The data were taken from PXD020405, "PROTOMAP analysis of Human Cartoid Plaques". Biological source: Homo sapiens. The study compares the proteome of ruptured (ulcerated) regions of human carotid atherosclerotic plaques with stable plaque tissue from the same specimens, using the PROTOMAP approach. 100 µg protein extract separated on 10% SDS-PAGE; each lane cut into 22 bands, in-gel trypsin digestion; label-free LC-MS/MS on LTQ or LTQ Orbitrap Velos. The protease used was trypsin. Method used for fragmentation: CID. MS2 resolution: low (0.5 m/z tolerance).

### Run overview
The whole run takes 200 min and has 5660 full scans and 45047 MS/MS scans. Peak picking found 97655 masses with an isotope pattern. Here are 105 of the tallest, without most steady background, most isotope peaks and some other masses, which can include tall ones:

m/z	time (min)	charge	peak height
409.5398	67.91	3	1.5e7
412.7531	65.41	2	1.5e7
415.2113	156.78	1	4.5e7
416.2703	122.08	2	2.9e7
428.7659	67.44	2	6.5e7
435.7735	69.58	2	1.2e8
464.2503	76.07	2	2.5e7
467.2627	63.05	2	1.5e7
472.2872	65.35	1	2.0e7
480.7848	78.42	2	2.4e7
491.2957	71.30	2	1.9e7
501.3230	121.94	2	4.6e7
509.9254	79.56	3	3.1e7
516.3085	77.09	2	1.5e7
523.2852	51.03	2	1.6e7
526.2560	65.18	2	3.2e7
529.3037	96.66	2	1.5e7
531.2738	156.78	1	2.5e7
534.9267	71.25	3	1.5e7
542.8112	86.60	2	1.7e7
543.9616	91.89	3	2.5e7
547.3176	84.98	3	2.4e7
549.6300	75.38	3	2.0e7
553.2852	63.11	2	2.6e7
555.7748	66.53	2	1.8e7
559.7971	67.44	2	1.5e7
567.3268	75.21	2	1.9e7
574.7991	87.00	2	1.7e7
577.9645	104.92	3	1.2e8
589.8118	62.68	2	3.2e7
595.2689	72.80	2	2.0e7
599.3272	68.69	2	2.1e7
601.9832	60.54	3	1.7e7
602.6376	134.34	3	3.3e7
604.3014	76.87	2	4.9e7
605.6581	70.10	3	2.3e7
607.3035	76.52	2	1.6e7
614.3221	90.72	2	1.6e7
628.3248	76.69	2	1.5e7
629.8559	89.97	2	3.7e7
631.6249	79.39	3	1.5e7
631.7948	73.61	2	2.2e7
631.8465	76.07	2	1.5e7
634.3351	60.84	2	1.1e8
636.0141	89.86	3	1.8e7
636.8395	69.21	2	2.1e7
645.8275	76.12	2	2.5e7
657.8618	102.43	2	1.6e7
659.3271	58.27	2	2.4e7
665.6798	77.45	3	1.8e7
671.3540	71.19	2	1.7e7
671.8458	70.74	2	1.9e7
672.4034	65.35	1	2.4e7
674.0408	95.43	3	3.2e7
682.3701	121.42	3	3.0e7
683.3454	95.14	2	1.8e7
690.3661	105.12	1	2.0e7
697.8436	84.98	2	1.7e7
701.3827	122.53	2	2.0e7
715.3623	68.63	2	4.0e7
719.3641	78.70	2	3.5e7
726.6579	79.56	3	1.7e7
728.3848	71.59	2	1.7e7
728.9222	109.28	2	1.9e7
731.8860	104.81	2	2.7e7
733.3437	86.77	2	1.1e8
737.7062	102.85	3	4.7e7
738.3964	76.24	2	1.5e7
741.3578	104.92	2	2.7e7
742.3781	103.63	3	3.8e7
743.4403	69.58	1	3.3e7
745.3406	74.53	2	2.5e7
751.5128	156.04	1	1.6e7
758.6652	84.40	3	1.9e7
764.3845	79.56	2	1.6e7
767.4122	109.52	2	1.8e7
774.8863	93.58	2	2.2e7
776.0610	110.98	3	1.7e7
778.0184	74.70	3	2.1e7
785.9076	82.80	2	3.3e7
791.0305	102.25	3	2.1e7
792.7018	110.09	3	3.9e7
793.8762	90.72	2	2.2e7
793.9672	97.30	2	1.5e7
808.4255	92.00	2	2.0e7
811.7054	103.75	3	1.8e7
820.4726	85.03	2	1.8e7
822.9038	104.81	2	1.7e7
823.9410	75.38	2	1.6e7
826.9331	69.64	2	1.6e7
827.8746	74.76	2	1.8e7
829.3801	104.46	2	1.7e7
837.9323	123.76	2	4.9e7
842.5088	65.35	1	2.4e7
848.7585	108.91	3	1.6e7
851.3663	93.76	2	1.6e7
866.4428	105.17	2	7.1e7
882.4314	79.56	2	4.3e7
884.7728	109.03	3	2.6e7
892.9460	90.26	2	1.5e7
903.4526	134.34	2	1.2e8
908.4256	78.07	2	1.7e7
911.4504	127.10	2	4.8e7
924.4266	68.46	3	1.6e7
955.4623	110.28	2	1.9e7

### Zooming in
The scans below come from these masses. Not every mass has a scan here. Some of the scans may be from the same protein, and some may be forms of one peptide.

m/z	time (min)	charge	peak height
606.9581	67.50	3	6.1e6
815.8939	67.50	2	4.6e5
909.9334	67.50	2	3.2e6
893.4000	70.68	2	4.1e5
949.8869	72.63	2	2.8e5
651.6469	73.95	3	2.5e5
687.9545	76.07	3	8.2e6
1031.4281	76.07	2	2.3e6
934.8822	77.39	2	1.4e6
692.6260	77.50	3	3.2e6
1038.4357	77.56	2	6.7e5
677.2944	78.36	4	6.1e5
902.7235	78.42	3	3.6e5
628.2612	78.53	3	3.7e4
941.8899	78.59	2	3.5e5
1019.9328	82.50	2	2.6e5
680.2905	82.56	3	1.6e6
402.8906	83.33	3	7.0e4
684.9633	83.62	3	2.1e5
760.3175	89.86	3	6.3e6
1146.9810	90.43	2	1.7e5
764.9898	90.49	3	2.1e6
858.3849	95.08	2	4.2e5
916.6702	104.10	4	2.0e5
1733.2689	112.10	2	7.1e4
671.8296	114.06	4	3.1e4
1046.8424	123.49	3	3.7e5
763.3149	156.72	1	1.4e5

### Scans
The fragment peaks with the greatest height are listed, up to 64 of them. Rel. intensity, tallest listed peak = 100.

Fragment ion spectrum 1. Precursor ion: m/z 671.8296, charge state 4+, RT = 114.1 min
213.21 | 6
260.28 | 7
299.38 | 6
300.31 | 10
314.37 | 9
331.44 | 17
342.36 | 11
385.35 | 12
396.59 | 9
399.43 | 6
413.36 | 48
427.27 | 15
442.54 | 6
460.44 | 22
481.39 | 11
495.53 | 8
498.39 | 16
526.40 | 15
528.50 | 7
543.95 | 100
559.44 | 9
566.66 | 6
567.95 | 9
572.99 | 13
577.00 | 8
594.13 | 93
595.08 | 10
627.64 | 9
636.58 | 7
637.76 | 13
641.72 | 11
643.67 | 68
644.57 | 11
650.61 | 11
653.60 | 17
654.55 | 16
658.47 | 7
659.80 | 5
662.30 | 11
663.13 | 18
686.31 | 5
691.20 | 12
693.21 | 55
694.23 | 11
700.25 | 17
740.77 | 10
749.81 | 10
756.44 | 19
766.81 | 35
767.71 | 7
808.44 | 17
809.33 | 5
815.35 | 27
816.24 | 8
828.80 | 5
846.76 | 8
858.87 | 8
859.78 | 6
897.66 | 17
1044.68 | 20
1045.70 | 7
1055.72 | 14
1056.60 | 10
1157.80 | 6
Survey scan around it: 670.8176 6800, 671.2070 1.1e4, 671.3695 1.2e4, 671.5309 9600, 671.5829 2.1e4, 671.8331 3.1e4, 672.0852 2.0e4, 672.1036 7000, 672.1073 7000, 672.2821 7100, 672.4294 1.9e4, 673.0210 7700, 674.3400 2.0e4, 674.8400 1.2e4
Likeliest peptide: FN[Deamidated]DEHIPDSPFVVPVASLSDDARR [fairly confident, 85%]
From: Filamin-C (FLNC, Q14315)
Assigned peaks: 331.44 (y2+); 460.44 (y8++); 543.95 (y15+++); 572.99 (y16+++); 594.13 (y11++); 643.67 (y12++ or y18+++); 693.21 (y13++); 700.25 (b12++); 749.81 (b13++); 766.81 (y14++); 808.44 (y22+++); 815.35 (y15++ or y7-NH3+); 846.76 (y23+++)

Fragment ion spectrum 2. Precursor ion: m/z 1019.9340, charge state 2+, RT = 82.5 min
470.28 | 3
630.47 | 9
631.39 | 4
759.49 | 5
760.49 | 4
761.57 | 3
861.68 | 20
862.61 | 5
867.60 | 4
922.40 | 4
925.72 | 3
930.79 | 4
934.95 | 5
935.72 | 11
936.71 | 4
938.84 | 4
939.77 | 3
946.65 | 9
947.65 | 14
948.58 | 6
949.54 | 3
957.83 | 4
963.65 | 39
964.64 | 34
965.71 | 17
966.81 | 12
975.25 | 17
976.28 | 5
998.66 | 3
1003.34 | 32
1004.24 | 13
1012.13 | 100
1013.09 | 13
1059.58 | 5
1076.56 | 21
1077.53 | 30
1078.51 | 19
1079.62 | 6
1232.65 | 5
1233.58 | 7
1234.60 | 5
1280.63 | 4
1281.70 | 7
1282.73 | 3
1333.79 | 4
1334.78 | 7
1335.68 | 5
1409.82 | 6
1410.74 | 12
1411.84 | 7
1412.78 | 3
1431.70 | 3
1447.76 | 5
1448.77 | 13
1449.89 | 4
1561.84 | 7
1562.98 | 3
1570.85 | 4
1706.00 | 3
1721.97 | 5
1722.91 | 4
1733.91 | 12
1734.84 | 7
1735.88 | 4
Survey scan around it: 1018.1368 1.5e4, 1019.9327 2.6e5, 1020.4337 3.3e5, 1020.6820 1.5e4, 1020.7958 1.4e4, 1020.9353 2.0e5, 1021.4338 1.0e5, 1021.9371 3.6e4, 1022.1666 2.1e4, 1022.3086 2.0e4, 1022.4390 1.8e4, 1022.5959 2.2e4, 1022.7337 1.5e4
Likeliest peptide: NGFC[Carbamidomethyl]LNTRPGYEC[Carbamidomethyl]YC[Carbamidomethyl]K [confident, 99%]
From: Latent-transforming growth factor beta-binding protein 1 (LTBP1, Q14766)
Assigned peaks: 470.28 (y3+); 630.47 (y4+); 631.39 (y4+ iso1); 759.49 (y5+); 922.40 (y6+); 935.72 (a8+); 946.65 (b8-NH3+); 963.65 (b8+); 1059.58 (y8-NH3+); 1076.56 (y8+); 1232.65 (y9+); 1280.63 (b11+); 1333.79 (y10+); 1409.82 (b12+); 1447.76 (y11+)

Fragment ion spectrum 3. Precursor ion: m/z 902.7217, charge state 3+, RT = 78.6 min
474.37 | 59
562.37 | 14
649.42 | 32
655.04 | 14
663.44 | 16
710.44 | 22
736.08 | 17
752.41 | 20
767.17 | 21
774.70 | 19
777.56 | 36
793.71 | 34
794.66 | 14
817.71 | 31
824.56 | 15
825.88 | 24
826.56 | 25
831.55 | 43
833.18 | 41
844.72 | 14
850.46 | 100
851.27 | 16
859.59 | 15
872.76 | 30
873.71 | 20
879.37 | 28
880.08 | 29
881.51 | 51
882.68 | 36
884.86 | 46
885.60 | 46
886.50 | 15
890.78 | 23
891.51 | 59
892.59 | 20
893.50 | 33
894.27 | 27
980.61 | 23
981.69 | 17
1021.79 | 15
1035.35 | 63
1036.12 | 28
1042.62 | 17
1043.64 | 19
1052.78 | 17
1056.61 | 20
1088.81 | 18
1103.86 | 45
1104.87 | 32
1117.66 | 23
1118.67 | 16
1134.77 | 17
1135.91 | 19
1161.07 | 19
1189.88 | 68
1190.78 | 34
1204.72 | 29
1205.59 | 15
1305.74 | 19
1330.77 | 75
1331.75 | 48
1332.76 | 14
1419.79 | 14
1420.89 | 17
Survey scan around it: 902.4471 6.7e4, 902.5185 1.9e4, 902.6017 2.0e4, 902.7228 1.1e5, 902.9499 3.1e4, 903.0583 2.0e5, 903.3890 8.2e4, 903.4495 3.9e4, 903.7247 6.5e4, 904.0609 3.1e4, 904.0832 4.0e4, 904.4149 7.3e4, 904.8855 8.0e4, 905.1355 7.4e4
Likeliest peptide: ASGLGDHC[Carbamidomethyl]EDINEC[Propionamide]LEDKSVC[Carbamidomethyl]QR [leaning, 70%]
From: Latent-transforming growth factor beta-binding protein 1 (LTBP1, Q14766), if the peptide is right
Assigned peaks: 562.37 (y4+); 649.42 (y5+); 655.04 (y10++); 736.08 (y17+++); 777.56 (y6+); 793.71 (y19+++); 833.18 (y13++); 850.46 (y21+++); 879.37 (y22+++); 890.78 (y14++); 1035.35 (y16++); 1103.86 (y17++); 1134.77 (y9+); 1161.07 (y18++); 1189.88 (y19++)

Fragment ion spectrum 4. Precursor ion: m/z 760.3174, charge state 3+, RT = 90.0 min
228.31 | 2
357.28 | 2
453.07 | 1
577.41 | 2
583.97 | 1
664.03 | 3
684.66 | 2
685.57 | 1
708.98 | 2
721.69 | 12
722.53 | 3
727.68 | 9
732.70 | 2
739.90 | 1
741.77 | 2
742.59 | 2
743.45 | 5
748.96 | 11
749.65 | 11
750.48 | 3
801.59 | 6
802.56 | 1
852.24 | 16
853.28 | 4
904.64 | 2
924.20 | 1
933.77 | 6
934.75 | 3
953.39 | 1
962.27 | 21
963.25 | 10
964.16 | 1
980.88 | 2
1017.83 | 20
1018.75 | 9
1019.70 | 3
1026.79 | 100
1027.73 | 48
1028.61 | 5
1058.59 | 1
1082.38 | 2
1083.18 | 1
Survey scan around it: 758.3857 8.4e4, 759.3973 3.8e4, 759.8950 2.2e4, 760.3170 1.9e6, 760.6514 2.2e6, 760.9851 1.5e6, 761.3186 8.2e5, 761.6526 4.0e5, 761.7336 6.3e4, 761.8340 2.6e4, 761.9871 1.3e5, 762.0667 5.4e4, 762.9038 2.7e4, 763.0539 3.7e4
Likeliest peptide: VQEGYTC[Carbamidomethyl]DC[Carbamidomethyl]FDGYHLDTAK [confident, 99%]
From: Latent-transforming growth factor beta-binding protein 1 (LTBP1, Q14766)
Assigned peaks: 577.41 (b5+); 664.03 (y11++); 684.66 (y6+); 685.57 (y6+ iso1); 721.69 (y12++); 727.68 (y18+++); 801.59 (y13++); 852.24 (y14++); 904.64 (y8+); 933.77 (y15++); 962.27 (y16++); 1017.83 (y17-H2O++); 1026.79 (y17++)

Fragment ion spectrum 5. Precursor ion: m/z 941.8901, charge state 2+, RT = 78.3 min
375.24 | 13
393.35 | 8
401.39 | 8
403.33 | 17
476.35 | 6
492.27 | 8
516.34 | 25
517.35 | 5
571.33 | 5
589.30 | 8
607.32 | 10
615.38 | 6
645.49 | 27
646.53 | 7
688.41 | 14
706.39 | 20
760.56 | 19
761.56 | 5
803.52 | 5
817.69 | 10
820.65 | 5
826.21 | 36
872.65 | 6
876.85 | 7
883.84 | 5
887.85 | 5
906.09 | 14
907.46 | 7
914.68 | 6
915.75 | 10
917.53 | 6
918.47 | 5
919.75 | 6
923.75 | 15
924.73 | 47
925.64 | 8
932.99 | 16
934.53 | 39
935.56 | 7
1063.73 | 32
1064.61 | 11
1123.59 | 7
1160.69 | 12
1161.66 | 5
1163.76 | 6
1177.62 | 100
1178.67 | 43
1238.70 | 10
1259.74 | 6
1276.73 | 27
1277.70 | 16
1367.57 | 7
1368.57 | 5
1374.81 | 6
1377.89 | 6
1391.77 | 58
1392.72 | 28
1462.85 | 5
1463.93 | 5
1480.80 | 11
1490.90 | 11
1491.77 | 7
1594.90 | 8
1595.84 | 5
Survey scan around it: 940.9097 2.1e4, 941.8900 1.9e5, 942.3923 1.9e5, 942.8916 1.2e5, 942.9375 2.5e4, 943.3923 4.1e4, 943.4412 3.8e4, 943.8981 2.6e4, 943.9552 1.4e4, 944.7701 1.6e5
Likeliest peptide: MTC[Carbamidomethyl]VDVNEC[Propionamide]DELNNR [fairly confident, 90%]
From: Latent-transforming growth factor beta-binding protein 1 (LTBP1, Q14766)
Assigned peaks: 375.24 (b3-H2O+); 393.35 (b3+); 403.33 (y3+); 492.27 (b4+); 516.34 (y4+); 517.35 (y4+ iso1); 607.32 (b5+); 645.49 (y5+); 646.53 (y5+ iso1); 688.41 (b6-H2O+); 706.39 (b6+); 760.56 (y6+); 761.56 (y6+ iso1); 803.52 (b7-NH3+); 826.21 (y13++); 917.53 (y7-NH3+); 932.99 (precursor-H2O++); 934.53 (y7+); 935.56 (y7+ iso1); 1063.73 (y8+); 1064.61 (y8+ iso1); 1123.59 (b9+); 1160.69 (y9-NH3+); 1161.66 (y9-NH3+ iso1); 1177.62 (y9+); 1178.67 (y9+ iso1); 1238.70 (b10+); 1259.74 (y10-NH3+); 1276.73 (y10+); 1277.70 (y10+ iso1); 1367.57 (b11+); 1368.57 (b11+ iso1); 1374.81 (y11-NH3+); 1391.77 (y11+); 1392.72 (y11+ iso1); 1462.85 (b12-H2O+); 1463.93 (b12-H2O+ iso1); 1480.80 (b12+); 1490.90 (y12+); 1491.77 (y12+ iso1); 1594.90 (b13+); 1595.84 (b13+ iso1)

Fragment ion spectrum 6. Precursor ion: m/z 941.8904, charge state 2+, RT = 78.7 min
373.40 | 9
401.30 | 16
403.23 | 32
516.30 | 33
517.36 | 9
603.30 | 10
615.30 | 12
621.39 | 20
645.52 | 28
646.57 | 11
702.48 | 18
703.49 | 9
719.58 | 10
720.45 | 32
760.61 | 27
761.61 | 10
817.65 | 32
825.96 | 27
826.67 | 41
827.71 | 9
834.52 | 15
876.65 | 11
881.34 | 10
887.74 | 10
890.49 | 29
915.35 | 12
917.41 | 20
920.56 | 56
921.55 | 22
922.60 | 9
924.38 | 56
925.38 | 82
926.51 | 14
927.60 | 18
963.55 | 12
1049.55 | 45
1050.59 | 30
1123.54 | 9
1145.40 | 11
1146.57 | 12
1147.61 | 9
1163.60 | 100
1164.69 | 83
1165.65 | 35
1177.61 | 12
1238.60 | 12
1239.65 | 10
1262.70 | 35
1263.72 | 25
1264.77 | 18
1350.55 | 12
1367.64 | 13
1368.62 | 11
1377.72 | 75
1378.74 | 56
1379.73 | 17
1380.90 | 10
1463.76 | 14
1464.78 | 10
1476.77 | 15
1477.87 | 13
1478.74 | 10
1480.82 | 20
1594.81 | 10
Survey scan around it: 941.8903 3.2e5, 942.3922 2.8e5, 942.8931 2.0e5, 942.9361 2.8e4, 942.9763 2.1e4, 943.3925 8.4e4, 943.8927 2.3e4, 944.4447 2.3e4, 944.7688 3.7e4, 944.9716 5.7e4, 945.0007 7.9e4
Same precursor as scan 5 and at about the same time. A modification may sit on another residue here, which would move the fragments between the two sites. The peaks in common include that scan's b11+, b12+, b13+, y3+, y4+, y5+, y6+ and y13++.
Likeliest peptide: MTC[Propionamide]VDVNEC[Carbamidomethyl]DELNNR [fairly confident, 90%]
From: Latent-transforming growth factor beta-binding protein 1 (LTBP1, Q14766)
Assigned peaks: 403.23 (y3+); 516.30 (y4+); 517.36 (y4+ iso1); 603.30 (b5-H2O+); 621.39 (b5+); 645.52 (y5+); 646.57 (y5+ iso1); 702.48 (b6-H2O+); 703.49 (b6-H2O+ iso1); 720.45 (b6+); 760.61 (y6+); 761.61 (y6+ iso1); 825.96 (y13++); 834.52 (b7+); 876.65 (y14++); 920.56 (y7+); 921.55 (y7+ iso1); 963.55 (b8+); 1049.55 (y8+); 1050.59 (y8+ iso1); 1123.54 (b9+); 1146.57 (y9-NH3+); 1147.61 (y9-NH3+ iso1); 1163.60 (y9+); 1164.69 (y9+ iso1); 1238.60 (b10+); 1239.65 (b10+ iso1); 1262.70 (y10+); 1263.72 (y10+ iso1); 1350.55 (b11-NH3+); 1367.64 (b11+); 1368.62 (b11+ iso1); 1377.72 (y11+); 1378.74 (y11+ iso1); 1463.76 (b12-NH3+); 1464.78 (b12-NH3+ iso1); 1476.77 (y12+); 1477.87 (y12+ iso1); 1480.82 (b12+); 1594.81 (b13+)

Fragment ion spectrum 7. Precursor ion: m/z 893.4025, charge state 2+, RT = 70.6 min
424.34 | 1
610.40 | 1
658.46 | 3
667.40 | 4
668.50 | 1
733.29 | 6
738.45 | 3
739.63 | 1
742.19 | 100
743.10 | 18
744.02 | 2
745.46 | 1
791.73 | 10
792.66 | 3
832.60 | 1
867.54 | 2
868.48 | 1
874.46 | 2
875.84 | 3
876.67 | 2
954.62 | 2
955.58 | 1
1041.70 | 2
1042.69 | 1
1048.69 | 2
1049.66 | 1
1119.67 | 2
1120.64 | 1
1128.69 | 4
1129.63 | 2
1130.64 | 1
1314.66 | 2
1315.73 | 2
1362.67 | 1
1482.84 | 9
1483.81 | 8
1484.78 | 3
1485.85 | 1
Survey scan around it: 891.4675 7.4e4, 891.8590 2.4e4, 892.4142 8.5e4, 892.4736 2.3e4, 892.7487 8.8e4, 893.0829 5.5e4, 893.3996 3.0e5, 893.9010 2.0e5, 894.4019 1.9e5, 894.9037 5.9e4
Likeliest peptide: GFVPAGESSSEAGGENYK [confident, 99%]
From: Latent-transforming growth factor beta-binding protein 1 (LTBP1, Q14766)
Assigned peaks: 424.34 (y3+); 610.40 (y5+); 658.46 (b7+); 667.40 (y6+); 668.50 (y6+ iso1); 738.45 (y7+); 739.63 (y7+ iso1); 742.19 (y15++); 745.46 (b8+); 791.73 (y16++); 867.54 (y8+); 868.48 (y8+ iso1); 954.62 (y9+); 955.58 (y9+ iso1); 1119.67 (b12+); 1120.64 (b12+ iso1); 1128.69 (y11+); 1129.63 (y11+ iso1); 1314.66 (y13+); 1315.73 (y13+ iso1); 1482.84 (y15+); 1483.81 (y15+ iso1)

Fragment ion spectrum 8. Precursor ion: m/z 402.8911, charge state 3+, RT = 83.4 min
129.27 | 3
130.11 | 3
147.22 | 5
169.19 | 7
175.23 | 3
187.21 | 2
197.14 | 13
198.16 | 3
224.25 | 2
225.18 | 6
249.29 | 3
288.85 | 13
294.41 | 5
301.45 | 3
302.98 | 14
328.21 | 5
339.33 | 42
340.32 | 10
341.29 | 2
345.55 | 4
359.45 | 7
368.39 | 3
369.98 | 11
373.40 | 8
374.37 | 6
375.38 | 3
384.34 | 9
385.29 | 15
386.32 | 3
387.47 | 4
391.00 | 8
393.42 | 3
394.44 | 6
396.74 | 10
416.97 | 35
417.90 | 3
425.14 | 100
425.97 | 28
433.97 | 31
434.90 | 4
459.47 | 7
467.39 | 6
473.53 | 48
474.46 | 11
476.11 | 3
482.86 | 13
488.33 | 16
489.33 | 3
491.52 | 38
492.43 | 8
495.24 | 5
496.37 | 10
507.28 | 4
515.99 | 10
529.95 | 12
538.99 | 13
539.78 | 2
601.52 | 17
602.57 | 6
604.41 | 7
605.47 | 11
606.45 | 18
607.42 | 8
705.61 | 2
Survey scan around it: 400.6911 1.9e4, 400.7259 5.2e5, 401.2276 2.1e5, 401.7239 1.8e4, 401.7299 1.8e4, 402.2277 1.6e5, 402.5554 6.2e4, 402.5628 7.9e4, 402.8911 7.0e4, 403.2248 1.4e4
Likeliest peptide: no reliable match

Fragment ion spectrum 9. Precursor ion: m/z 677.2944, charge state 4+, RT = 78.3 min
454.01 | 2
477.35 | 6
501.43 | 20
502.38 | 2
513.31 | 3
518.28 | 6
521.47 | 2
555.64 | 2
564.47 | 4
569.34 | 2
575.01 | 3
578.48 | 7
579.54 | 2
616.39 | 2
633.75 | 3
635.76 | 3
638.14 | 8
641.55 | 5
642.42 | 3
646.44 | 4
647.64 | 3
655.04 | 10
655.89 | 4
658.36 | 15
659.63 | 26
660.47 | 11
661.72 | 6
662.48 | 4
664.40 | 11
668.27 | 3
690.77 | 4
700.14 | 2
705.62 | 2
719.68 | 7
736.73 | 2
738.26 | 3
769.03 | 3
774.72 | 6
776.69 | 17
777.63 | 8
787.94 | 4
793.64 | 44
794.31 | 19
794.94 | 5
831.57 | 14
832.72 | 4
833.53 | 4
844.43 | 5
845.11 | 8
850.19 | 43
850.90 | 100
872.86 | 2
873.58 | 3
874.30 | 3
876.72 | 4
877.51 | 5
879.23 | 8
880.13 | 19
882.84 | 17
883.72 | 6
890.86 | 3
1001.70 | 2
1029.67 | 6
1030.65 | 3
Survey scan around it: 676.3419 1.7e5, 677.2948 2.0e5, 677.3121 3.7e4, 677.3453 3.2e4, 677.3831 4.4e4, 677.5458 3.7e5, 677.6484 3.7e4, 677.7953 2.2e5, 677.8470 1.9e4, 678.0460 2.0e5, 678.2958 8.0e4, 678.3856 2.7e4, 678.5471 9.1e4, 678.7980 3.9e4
Likeliest peptide: not identified

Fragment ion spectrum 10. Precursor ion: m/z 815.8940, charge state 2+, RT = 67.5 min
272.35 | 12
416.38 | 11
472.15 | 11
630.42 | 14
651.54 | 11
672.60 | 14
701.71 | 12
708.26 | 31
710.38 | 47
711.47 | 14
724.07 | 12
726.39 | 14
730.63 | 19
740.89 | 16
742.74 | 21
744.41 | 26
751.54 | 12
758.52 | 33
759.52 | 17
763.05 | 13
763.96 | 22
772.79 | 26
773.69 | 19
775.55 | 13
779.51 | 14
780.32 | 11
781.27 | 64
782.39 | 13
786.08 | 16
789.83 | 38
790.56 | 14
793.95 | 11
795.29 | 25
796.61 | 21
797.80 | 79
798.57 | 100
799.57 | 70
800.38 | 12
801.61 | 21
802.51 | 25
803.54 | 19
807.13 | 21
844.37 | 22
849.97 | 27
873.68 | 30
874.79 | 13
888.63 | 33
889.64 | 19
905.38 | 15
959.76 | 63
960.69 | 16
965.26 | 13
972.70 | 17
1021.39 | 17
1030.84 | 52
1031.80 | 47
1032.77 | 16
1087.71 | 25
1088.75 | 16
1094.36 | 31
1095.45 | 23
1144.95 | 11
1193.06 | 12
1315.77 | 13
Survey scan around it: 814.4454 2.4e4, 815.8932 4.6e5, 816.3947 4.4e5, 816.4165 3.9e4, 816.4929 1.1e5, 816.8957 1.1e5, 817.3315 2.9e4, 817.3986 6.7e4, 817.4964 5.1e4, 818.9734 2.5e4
Likeliest peptide: TDLDVDVDQPKEEK [leaning, 65%]
From: Latent-transforming growth factor beta-binding protein 1 (LTBP1, Q14766), if the peptide is right
Assigned peaks: 630.42 (y5+); 651.54 (y11++); 708.26 (y12++); 758.52 (y6+ or b7+); 807.13 (precursor-H2O++); 873.68 (y7+); 874.79 (y7+ iso1); 972.70 (y8+); 1087.71 (y9+); 1088.75 (y9+ iso1)

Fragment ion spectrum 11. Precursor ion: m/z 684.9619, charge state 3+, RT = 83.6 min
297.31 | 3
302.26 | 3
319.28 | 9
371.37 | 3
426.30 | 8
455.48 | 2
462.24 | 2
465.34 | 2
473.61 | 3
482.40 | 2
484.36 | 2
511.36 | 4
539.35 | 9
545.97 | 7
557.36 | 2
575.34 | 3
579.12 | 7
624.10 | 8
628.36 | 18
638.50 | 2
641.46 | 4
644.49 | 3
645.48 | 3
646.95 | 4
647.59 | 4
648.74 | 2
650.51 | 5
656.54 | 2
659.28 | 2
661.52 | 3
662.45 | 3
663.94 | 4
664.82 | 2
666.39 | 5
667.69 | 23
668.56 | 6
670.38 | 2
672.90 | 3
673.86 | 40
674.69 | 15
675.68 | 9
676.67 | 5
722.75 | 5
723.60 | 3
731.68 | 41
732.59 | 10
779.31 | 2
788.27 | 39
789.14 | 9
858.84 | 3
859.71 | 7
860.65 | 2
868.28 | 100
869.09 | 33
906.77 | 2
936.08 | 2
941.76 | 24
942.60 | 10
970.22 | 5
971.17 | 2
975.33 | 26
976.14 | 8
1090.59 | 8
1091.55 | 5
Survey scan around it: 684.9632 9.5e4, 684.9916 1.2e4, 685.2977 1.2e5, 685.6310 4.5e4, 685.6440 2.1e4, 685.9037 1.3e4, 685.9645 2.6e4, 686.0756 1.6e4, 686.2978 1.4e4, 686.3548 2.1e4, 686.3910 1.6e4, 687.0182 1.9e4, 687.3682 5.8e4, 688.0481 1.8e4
Likeliest peptide: NGFC[Carbamidomethyl]LNTRPGYEC[Carbamidomethyl]YC[Propionamide]K [leaning, 70%]
From: Latent-transforming growth factor beta-binding protein 1 (LTBP1, Q14766), if the peptide is right
Assigned peaks: 319.28 (b3+); 484.36 (y3+); 545.97 (y8++); 628.36 (y14+++); 673.86 (y10++); 731.68 (y11++); 788.27 (y12++); 868.28 (y13++); 941.76 (y14++); 975.33 (y7-H2O+); 976.14 (y7-H2O+ iso1)

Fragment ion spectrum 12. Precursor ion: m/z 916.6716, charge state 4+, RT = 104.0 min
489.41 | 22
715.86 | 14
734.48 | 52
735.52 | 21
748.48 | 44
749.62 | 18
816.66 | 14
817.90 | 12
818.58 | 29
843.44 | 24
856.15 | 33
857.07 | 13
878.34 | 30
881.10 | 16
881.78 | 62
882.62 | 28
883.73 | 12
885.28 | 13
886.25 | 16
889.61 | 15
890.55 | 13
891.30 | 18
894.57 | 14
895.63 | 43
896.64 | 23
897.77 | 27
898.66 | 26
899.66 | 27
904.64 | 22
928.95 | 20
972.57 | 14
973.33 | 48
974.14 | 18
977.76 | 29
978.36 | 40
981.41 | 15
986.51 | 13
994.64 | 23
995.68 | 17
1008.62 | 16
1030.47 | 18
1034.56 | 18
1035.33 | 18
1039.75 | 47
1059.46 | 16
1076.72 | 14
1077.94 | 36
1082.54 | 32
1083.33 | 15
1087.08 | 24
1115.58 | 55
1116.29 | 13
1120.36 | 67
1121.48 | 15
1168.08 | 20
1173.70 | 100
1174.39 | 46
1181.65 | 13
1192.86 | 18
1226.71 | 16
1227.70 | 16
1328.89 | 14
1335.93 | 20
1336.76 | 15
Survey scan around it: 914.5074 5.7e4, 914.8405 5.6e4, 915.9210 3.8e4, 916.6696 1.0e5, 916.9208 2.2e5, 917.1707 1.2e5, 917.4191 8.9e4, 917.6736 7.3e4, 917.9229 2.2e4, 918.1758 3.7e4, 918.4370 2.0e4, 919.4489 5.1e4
Likeliest peptide: GKGFVPAGESSSEAGGENYKDADEC[Carbamidomethyl]LLFGQEIC[Propionamide]K [doubtful, 35%]
From: Latent-transforming growth factor beta-binding protein 1 (LTBP1, Q14766), if the peptide is right
Assigned peaks: 489.41 (b5+); 748.48 (y6+); 749.62 (y6+ iso1); 843.44 (b9+); 895.63 (y7+); 896.64 (y7+ iso1); 1008.62 (y8+); 1034.56 (b21++ or b30+++); 1059.46 (y17++ or y29+++); 1077.94 (b31+++); 1115.58 (b32+++); 1328.89 (b26++)

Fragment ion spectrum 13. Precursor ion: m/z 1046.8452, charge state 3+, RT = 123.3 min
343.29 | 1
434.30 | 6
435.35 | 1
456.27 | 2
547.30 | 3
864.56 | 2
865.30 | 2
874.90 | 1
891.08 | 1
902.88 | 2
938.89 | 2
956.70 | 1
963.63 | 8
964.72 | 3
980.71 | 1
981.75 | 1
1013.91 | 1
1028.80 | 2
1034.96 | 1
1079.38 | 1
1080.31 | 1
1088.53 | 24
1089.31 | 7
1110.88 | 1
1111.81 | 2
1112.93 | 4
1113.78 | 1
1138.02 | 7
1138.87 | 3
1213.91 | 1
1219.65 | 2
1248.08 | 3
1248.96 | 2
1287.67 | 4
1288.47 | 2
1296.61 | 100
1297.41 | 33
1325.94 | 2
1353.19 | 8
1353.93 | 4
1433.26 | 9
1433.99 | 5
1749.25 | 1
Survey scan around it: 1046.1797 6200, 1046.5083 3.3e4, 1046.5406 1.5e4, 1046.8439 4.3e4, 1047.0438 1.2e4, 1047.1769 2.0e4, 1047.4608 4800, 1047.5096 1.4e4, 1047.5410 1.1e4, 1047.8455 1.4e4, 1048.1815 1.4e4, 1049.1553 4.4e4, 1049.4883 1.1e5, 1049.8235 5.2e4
Likeliest peptide: C[Carbamidomethyl]LC[Carbamidomethyl]LPGYVPSDKPN[Deamidated]YC[Carbamidomethyl]TPLNTALNLEK [leaning, 75%]
From: Latent-transforming growth factor beta-binding protein 1 (LTBP1, Q14766), if the peptide is right
Assigned peaks: 434.30 (b3+); 435.35 (b3+ iso1); 547.30 (b4+); 864.56 (b7+); 963.63 (b8+); 964.72 (b8+ iso1); 1088.53 (y19++); 1112.93 (y10+); 1113.78 (y10+ iso1); 1219.65 (y21++); 1248.08 (y22++); 1296.61 (y23++); 1353.19 (y24++); 1433.26 (y25++)

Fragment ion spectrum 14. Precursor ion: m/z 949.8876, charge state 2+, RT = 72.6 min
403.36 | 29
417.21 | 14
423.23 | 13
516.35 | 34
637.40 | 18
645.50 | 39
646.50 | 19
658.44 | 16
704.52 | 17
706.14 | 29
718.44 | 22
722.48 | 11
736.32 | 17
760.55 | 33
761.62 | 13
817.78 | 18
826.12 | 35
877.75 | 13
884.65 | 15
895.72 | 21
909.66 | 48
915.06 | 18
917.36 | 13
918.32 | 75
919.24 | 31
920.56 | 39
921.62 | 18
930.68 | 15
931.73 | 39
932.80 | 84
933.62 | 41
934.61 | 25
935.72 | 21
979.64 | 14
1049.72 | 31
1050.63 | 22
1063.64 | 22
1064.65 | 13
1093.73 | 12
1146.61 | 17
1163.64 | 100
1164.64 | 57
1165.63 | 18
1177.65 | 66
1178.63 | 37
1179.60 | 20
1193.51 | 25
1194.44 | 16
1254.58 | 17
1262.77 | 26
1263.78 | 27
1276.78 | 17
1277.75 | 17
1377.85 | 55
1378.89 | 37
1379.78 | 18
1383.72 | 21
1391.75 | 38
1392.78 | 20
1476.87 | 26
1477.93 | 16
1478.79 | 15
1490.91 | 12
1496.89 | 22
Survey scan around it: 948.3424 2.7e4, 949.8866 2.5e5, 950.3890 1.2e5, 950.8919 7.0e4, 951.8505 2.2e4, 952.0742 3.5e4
Compared with scan 6, the neutral mass is about 15.99 Da heavier. Shared peaks include that scan's y6+, y7+, y8+, y9+, y10+, y11+, y12+ and y13++. Shifted by that mass: scan 6's b5+ to 637.40, b6+ to 736.32, b8+ to 979.64, b10+ to 1254.58, b11+ to 1383.72.
Likeliest peptide: M[Oxidation]TC[Propionamide]VDVNEC[Carbamidomethyl]DELNNR [fairly confident, 90%]
From: Latent-transforming growth factor beta-binding protein 1 (LTBP1, Q14766)
Assigned peaks: 403.36 (y3+); 423.23 (b3+); 516.35 (y4+); 637.40 (b5+); 645.50 (y5+); 646.50 (y5+ iso1); 718.44 (b6-H2O+); 736.32 (b6+); 760.55 (y6+); 761.62 (y6+ iso1); 826.12 (y13++); 920.56 (y7+); 921.62 (y7+ iso1); 979.64 (b8+); 1049.72 (y8+); 1050.63 (y8+ iso1); 1146.61 (y9-NH3+); 1163.64 (y9+); 1164.64 (y9+ iso1); 1254.58 (b10+); 1262.77 (y10+); 1377.85 (y11+); 1378.89 (y11+ iso1); 1383.72 (b11+); 1476.87 (y12+); 1477.93 (y12+ iso1)

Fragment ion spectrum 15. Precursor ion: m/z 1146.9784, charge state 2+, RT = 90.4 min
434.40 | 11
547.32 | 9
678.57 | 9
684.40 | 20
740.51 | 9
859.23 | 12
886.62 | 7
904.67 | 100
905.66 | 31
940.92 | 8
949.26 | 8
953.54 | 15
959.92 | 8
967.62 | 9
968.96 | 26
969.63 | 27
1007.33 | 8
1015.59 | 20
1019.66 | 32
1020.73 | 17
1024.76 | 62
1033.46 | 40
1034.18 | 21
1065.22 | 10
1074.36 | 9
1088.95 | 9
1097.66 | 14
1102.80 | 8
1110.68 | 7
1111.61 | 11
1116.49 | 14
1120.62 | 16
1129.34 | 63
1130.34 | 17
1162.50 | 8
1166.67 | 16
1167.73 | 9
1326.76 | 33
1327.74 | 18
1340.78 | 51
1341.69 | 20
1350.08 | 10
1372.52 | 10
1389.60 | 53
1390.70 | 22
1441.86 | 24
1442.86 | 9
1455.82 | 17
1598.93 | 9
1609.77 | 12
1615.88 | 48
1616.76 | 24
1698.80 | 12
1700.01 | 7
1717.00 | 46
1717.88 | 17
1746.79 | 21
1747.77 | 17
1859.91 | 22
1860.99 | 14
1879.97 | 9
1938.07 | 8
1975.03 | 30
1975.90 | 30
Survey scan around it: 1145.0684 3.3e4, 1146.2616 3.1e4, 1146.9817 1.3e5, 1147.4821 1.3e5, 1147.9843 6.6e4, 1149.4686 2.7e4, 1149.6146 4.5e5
Against scan 4, this peptide measures about 14.01 Da heavier. Shared peaks include that scan's y6+ and y8+. Moved by the same mass, divided by the ion's charge: that scan's y14++ to 859.23, y16++ to 968.96, y17++ to 1033.46.
Likeliest peptide: VQEGYTC[Propionamide]DC[Carbamidomethyl]FDGYHLDTAK [fairly confident, 90%]
From: Latent-transforming growth factor beta-binding protein 1 (LTBP1, Q14766)
Assigned peaks: 434.40 (y4+); 547.32 (y5+); 678.57 (b6+); 684.40 (y6+); 859.23 (y14++); 886.62 (y8-H2O+); 904.67 (y8+); 905.66 (y8+ iso1); 949.26 (b8-H2O+); 959.92 (y16-H2O++); 967.62 (b8+); 968.96 (y16++); 1019.66 (y9+); 1020.73 (y9+ iso1); 1024.76 (y17-H2O++); 1033.46 (y17++); 1074.36 (b18++); 1097.66 (y18++); 1110.68 (b9-NH3+); 1166.67 (y10+); 1167.73 (y10+ iso1); 1326.76 (y11+); 1327.74 (y11+ iso1); 1372.52 (b11-NH3+); 1389.60 (b11+); 1390.70 (b11+ iso1); 1441.86 (y12+); 1442.86 (y12+ iso1); 1609.77 (b13+); 1615.88 (y13+); 1616.76 (y13+ iso1); 1698.80 (y14-H2O+); 1717.00 (y14+); 1717.88 (y14+ iso1); 1746.79 (b14+); 1747.77 (b14+ iso1); 1859.91 (b15+); 1860.99 (b15+ iso1); 1879.97 (y15+); 1975.03 (b16+); 1975.90 (b16+ iso1)

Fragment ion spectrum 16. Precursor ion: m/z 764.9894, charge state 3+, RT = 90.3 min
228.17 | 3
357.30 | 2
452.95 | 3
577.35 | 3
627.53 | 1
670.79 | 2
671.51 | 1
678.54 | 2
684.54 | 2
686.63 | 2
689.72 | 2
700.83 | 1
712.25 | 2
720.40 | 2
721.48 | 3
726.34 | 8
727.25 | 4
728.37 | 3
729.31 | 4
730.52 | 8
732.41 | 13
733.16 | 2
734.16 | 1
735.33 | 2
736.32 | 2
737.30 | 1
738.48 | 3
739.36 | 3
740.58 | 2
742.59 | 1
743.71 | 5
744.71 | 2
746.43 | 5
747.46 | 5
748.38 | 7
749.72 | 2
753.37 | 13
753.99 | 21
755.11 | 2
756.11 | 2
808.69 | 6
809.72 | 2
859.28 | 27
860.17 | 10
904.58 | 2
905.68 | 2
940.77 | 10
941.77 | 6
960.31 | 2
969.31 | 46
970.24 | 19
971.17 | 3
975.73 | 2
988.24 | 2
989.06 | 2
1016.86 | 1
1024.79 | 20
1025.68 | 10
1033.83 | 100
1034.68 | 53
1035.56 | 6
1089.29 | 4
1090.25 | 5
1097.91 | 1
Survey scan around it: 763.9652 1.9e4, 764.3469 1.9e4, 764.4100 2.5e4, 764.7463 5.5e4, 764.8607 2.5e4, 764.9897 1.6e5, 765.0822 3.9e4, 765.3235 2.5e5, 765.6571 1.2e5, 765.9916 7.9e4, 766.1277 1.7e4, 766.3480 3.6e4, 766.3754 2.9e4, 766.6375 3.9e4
The same neutral mass as scan 15, at another charge and at about the same time. A modification may sit on another residue here, which would move the fragments between the two sites. Recurring here: scan 15's y6+, y8+, y14++, y16++ and y17++.
Likeliest peptide: VQEGYTC[Carbamidomethyl]DC[Propionamide]FDGYHLDTAK [leaning, 65%]
From: Latent-transforming growth factor beta-binding protein 1 (LTBP1, Q14766), if the peptide is right
Assigned peaks: 228.17 (b2+); 357.30 (b3+); 452.95 (y8++); 577.35 (b5+); 684.54 (y6+); 732.41 (y18+++); 859.28 (y14++); 904.58 (y8+); 905.68 (y8+ iso1); 940.77 (y15++); 969.31 (y16++); 1024.79 (y17-H2O++ or y17-NH3++); 1033.83 (y17++)

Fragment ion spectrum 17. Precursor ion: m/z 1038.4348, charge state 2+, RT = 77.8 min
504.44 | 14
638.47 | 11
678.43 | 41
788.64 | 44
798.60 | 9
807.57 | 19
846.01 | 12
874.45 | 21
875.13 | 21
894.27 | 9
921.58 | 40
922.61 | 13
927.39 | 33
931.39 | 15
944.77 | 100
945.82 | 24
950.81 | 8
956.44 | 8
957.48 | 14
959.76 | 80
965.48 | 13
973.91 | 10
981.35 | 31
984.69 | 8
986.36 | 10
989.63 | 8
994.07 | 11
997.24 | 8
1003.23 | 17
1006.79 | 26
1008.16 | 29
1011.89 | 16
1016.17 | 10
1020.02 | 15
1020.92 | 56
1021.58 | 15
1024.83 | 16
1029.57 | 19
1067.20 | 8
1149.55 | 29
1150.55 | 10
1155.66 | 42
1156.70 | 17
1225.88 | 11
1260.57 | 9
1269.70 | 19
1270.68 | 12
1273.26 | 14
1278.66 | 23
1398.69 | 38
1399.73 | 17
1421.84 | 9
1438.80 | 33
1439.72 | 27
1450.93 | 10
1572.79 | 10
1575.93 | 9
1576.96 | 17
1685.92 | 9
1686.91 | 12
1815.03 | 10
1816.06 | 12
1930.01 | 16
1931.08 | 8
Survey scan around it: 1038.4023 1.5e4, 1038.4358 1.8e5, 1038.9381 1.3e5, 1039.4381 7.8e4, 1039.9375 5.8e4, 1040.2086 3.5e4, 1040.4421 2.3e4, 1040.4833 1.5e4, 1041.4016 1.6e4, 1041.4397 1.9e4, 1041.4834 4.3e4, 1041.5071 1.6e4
Likeliest peptide: ASGLGDHC[Carbamidomethyl]EDINEC[Propionamide]LEDK [fairly confident, 90%]
From: Latent-transforming growth factor beta-binding protein 1 (LTBP1, Q14766)
Assigned peaks: 504.44 (y4+); 638.47 (b7+); 678.43 (y5+); 788.64 (y12++); 798.60 (b8+); 807.57 (y6+); 846.01 (y13++); 874.45 (y14++); 921.58 (y7+); 922.61 (y7+ iso1); 927.39 (b9+); 959.76 (y16++); 965.48 (b17++); 994.07 (y17-H2O++); 1003.23 (y17++); 1029.57 (precursor-H2O++); 1149.55 (y9+); 1150.55 (y9+ iso1); 1155.66 (b11+); 1156.70 (b11+ iso1); 1269.70 (b12+); 1270.68 (b12+ iso1); 1278.66 (y10+); 1398.69 (b13+); 1399.73 (b13+ iso1); 1438.80 (y11+); 1439.72 (y11+ iso1); 1572.79 (b14+); 1575.93 (y12+); 1685.92 (b15+); 1930.01 (b17+); 1931.08 (b17+ iso1)

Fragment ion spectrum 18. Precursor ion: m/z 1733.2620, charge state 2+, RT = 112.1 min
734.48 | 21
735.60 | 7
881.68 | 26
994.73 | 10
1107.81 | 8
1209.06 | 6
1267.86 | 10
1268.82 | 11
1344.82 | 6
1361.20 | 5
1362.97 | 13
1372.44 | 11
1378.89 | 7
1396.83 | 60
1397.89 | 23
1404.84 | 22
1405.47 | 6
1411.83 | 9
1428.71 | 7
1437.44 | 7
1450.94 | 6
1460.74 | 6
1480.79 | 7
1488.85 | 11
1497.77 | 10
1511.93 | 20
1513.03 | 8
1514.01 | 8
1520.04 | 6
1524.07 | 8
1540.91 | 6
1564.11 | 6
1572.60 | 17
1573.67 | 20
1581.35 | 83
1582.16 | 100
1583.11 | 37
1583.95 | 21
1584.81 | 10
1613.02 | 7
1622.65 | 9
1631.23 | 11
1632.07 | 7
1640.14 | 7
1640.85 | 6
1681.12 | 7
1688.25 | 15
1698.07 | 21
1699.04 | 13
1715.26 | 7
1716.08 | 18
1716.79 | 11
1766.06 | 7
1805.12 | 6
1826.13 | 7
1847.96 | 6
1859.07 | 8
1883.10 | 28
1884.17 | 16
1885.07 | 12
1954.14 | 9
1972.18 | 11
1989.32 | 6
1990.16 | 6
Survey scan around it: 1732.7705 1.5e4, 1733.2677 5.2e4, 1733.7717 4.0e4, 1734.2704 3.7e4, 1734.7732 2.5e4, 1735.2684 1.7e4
Likeliest peptide: GFVPAGESSSEAGGEN[Deamidated]YKDADEC[Carbamidomethyl]LLFGQEIC[Carbamidomethyl]K [leaning, 80%]
From: Latent-transforming growth factor beta-binding protein 1 (LTBP1, Q14766), if the peptide is right
Assigned peaks: 734.48 (y6+); 735.60 (y6+ iso1); 881.68 (y7+); 994.73 (y8+); 1107.81 (y9+); 1267.86 (y10+); 1344.82 (b15-H2O+); 1362.97 (b15+); 1378.89 (y11-H2O+); 1396.83 (y11+); 1397.89 (y11+ iso1); 1404.84 (y25++); 1460.74 (b16-NH3+); 1497.77 (y27++); 1511.93 (y12+); 1513.03 (y12+ iso1); 1524.07 (b29++); 1582.16 (y29++); 1613.02 (a17+); 1640.85 (b17+); 1681.12 (y14-NH3+); 1698.07 (y14+); 1699.04 (y14+ iso1); 1826.13 (y15+); 1972.18 (y16-NH3+); 1989.32 (y16+); 1990.16 (y16+ iso1)

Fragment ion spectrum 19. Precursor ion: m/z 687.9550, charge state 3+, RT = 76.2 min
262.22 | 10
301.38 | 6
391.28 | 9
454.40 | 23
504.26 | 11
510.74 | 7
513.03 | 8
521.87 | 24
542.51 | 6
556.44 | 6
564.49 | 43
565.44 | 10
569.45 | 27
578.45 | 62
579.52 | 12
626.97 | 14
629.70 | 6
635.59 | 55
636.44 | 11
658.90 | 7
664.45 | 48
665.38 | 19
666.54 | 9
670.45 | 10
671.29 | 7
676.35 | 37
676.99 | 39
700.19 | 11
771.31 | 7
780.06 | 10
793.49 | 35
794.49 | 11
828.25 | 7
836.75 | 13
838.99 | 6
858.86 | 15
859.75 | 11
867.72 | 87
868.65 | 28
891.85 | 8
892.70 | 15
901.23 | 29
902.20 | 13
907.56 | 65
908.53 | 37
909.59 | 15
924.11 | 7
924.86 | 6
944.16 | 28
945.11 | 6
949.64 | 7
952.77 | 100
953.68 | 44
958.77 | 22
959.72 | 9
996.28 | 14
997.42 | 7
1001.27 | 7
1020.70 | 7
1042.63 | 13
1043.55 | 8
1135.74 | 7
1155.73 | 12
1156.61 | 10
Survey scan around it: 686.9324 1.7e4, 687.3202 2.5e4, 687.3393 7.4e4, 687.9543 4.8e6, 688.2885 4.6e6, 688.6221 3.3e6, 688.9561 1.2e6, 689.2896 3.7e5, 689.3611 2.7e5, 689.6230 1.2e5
Relative to scan 17, this peptide measures about 14.01 Da lighter. Shared peaks include that scan's b11+ and y4+. Shifted by that mass, divided by the ion's charge: scan 17's b17++ to 958.77, y5+ to 664.45, y6+ to 793.49, y7+ to 907.56, y9+ to 1135.74.
Likeliest peptide: ASGLGDHC[Carbamidomethyl]EDINEC[Carbamidomethyl]LEDK [confident, 99%]
From: Latent-transforming growth factor beta-binding protein 1 (LTBP1, Q14766)
Assigned peaks: 262.22 (y2+); 301.38 (a4+); 391.28 (y3+); 454.40 (y7++); 504.26 (y4+); 513.03 (b10-H2O++); 521.87 (b10++); 569.45 (b11-H2O++); 578.45 (b11++); 635.59 (b12++ or y16+++); 664.45 (y5+); 665.38 (y5+ iso1); 700.19 (b13++); 780.06 (b14++); 793.49 (y6+); 794.49 (y6+ iso1); 836.75 (b15++); 838.99 (y13++); 867.72 (y14++); 901.23 (b16++); 907.56 (y7+); 908.53 (y7+ iso1); 924.11 (y15++); 949.64 (b17-H2O++); 952.77 (y16++); 958.77 (b17++); 996.28 (y17++); 1020.70 (y8+); 1042.63 (b10+); 1043.55 (b10+ iso1); 1135.74 (y9+); 1155.73 (b11+); 1156.61 (b11+ iso1)

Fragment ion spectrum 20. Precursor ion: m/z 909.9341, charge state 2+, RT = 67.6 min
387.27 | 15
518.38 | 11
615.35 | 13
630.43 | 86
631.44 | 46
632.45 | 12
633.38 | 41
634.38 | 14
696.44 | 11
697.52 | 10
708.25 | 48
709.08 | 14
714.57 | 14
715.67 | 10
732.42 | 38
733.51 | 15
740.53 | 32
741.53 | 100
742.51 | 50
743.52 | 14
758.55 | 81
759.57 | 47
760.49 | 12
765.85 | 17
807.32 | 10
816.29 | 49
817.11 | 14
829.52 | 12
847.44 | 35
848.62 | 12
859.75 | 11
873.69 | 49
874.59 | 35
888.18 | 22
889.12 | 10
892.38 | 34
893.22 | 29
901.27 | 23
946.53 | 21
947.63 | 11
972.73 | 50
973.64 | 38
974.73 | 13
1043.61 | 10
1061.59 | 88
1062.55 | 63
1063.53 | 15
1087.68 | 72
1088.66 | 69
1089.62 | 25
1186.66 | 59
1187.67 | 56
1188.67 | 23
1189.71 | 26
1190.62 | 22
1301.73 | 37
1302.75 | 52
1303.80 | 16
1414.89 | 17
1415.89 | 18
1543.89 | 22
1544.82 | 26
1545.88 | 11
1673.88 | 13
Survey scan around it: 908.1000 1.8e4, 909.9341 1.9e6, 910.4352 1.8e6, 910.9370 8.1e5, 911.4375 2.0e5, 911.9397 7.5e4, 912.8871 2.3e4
Likeliest peptide: TSTDLDVDVDQPKEEK [confident, 99%]
From: Latent-transforming growth factor beta-binding protein 1 (LTBP1, Q14766)
Assigned peaks: 387.27 (b4-H2O+ or y3-H2O+); 518.38 (b5+); 615.35 (b6-H2O+); 630.43 (y5+); 631.44 (y5+ iso1); 633.38 (b6+); 634.38 (b6+ iso1); 708.25 (y12++ or b13++); 714.57 (b7-H2O+); 732.42 (b7+); 733.51 (b7+ iso1); 740.53 (y6-H2O+); 758.55 (y6+); 759.57 (y6+ iso1); 816.29 (y14++); 829.52 (b8-H2O+); 847.44 (b8+); 848.62 (b8+ iso1); 859.75 (y15++); 873.69 (y7+); 874.59 (y7+ iso1); 901.27 (precursor-H2O++); 946.53 (b9+); 947.63 (b9+ iso1); 972.73 (y8+); 973.64 (y8+ iso1); 1043.61 (b10-H2O+); 1061.59 (b10+); 1062.55 (b10+ iso1); 1087.68 (y9+); 1186.66 (y10+); 1187.67 (y10+ iso1); 1189.71 (b11+); 1190.62 (b11+ iso1); 1301.73 (y11+); 1414.89 (y12+); 1415.89 (y12+ iso1); 1543.89 (b14+); 1544.82 (b14+ iso1)

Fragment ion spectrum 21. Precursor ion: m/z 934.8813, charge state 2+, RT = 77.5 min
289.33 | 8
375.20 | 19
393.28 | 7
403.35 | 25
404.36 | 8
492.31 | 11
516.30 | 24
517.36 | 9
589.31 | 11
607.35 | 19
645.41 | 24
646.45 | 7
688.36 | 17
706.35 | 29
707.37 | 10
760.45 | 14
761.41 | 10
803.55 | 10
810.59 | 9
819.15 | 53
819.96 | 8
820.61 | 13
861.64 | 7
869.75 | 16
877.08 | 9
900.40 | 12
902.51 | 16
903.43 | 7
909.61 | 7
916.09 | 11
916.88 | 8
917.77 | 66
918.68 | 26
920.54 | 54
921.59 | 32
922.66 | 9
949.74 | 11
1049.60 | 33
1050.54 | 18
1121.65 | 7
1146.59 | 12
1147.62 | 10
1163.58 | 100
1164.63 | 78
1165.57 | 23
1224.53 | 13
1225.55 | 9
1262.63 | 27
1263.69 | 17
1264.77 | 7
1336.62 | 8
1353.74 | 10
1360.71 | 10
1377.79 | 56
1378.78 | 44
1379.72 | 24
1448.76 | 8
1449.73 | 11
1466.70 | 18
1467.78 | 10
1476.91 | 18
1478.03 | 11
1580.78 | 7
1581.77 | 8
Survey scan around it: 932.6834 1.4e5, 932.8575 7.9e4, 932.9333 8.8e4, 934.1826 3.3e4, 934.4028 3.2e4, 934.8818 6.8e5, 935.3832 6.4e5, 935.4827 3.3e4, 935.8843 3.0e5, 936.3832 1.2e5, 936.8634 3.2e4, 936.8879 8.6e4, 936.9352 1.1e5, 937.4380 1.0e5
Against scan 5, this peptide measures about 14.02 Da lighter. Recurring here: that scan's b3+, b4+, b5+, b6+, y3+, y5+ and y6+. Moved by the same mass: that scan's b10+ to 1224.53, b11+ to 1353.74, b12+ to 1466.70, b13+ to 1580.78, y7+ to 920.54.
Likeliest peptide: MTC[Carbamidomethyl]VDVNEC[Carbamidomethyl]DELNNR [confident, 99%]
From: Latent-transforming growth factor beta-binding protein 1 (LTBP1, Q14766)
Assigned peaks: 289.33 (y2+); 375.20 (b3-H2O+); 393.28 (b3+); 403.35 (y3+); 404.36 (y3+ iso1); 492.31 (b4+); 516.30 (y4+ or y8-H2O++); 589.31 (b5-H2O+); 607.35 (b5+); 645.41 (y5+); 646.45 (y5+ iso1); 688.36 (b6-H2O+); 706.35 (b6+); 707.37 (b6+ iso1); 760.45 (y6+); 819.15 (y13++); 869.75 (y14++); 902.51 (y7-H2O+); 920.54 (y7+); 921.59 (y7+ iso1); 1049.60 (y8+); 1050.54 (y8+ iso1); 1146.59 (y9-NH3+); 1147.62 (y9-NH3+ iso1); 1163.58 (y9+); 1164.63 (y9+ iso1); 1224.53 (b10+); 1225.55 (b10+ iso1); 1262.63 (y10+); 1263.69 (y10+ iso1); 1336.62 (b11-NH3+); 1353.74 (b11+); 1360.71 (y11-NH3+); 1377.79 (y11+); 1378.78 (y11+ iso1); 1448.76 (b12-H2O+); 1449.73 (b12-NH3+); 1466.70 (b12+); 1467.78 (b12+ iso1); 1476.91 (y12+); 1478.03 (y12+ iso1); 1580.78 (b13+); 1581.77 (b13+ iso1)

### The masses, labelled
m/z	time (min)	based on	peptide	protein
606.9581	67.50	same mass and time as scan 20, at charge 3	TSTDLDVDVDQPKEEK	LTBP1
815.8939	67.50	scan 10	TDLDVDVDQPKEEK (uncertain)	LTBP1, if the peptide is right
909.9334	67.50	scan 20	TSTDLDVDVDQPKEEK	LTBP1
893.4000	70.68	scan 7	GFVPAGESSSEAGGENYK	LTBP1
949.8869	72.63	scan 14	M[Oxidation]TC[Propionamide]VDVNEC[Carbamidomethyl]DELNNR	LTBP1
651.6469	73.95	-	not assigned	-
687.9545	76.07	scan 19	ASGLGDHC[Carbamidomethyl]EDINEC[Carbamidomethyl]LEDK	LTBP1
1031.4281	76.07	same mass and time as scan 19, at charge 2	ASGLGDHC[Carbamidomethyl]EDINEC[Carbamidomethyl]LEDK	LTBP1
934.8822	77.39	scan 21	MTC[Carbamidomethyl]VDVNEC[Carbamidomethyl]DELNNR	LTBP1
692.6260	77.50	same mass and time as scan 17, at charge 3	ASGLGDHC[Carbamidomethyl]EDINEC[Propionamide]LEDK	LTBP1
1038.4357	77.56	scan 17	ASGLGDHC[Carbamidomethyl]EDINEC[Propionamide]LEDK	LTBP1
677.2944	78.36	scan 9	not assigned	-
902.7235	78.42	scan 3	ASGLGDHC[Carbamidomethyl]EDINEC[Propionamide]LEDKSVC[Carbamidomethyl]QR (uncertain)	LTBP1, if the peptide is right
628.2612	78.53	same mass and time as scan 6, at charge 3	MTC[Propionamide]VDVNEC[Carbamidomethyl]DELNNR	LTBP1
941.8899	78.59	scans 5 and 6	MTC[Carbamidomethyl]VDVNEC[Propionamide]DELNNR	LTBP1
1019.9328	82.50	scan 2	NGFC[Carbamidomethyl]LNTRPGYEC[Carbamidomethyl]YC[Carbamidomethyl]K	LTBP1
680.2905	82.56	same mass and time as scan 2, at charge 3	NGFC[Carbamidomethyl]LNTRPGYEC[Carbamidomethyl]YC[Carbamidomethyl]K	LTBP1
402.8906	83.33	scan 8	not assigned	-
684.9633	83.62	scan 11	NGFC[Carbamidomethyl]LNTRPGYEC[Carbamidomethyl]YC[Propionamide]K (uncertain)	LTBP1, if the peptide is right
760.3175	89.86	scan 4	VQEGYTC[Carbamidomethyl]DC[Carbamidomethyl]FDGYHLDTAK	LTBP1
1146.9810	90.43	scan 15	VQEGYTC[Propionamide]DC[Carbamidomethyl]FDGYHLDTAK	LTBP1
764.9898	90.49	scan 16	VQEGYTC[Carbamidomethyl]DC[Propionamide]FDGYHLDTAK (uncertain)	LTBP1, if the peptide is right
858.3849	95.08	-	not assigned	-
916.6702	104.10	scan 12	GKGFVPAGESSSEAGGENYKDADEC[Carbamidomethyl]LLFGQEIC[Propionamide]K (only a guess)	LTBP1, if the peptide is right
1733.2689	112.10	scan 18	GFVPAGESSSEAGGEN[Deamidated]YKDADEC[Carbamidomethyl]LLFGQEIC[Carbamidomethyl]K (uncertain)	LTBP1, if the peptide is right
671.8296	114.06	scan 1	FN[Deamidated]DEHIPDSPFVVPVASLSDDARR	FLNC
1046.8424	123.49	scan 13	C[Carbamidomethyl]LC[Carbamidomethyl]LPGYVPSDKPN[Deamidated]YC[Carbamidomethyl]TPLNTALNLEK (uncertain)	LTBP1, if the peptide is right
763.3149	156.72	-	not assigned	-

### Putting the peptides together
- Scans 2, 4, 5, 6, 7, 14, 15, 17, 19, 20 and 21: 6 peptides of Latent-transforming growth factor beta-binding protein 1 (LTBP1, Q14766). These scans cover residues 1152-1169, 1331-1346, 1406-1423, 1438-1453 and 1639-1672 of its 1721 residues. Scans 3, 10, 11, 12, 13, 16 and 18 may belong here too.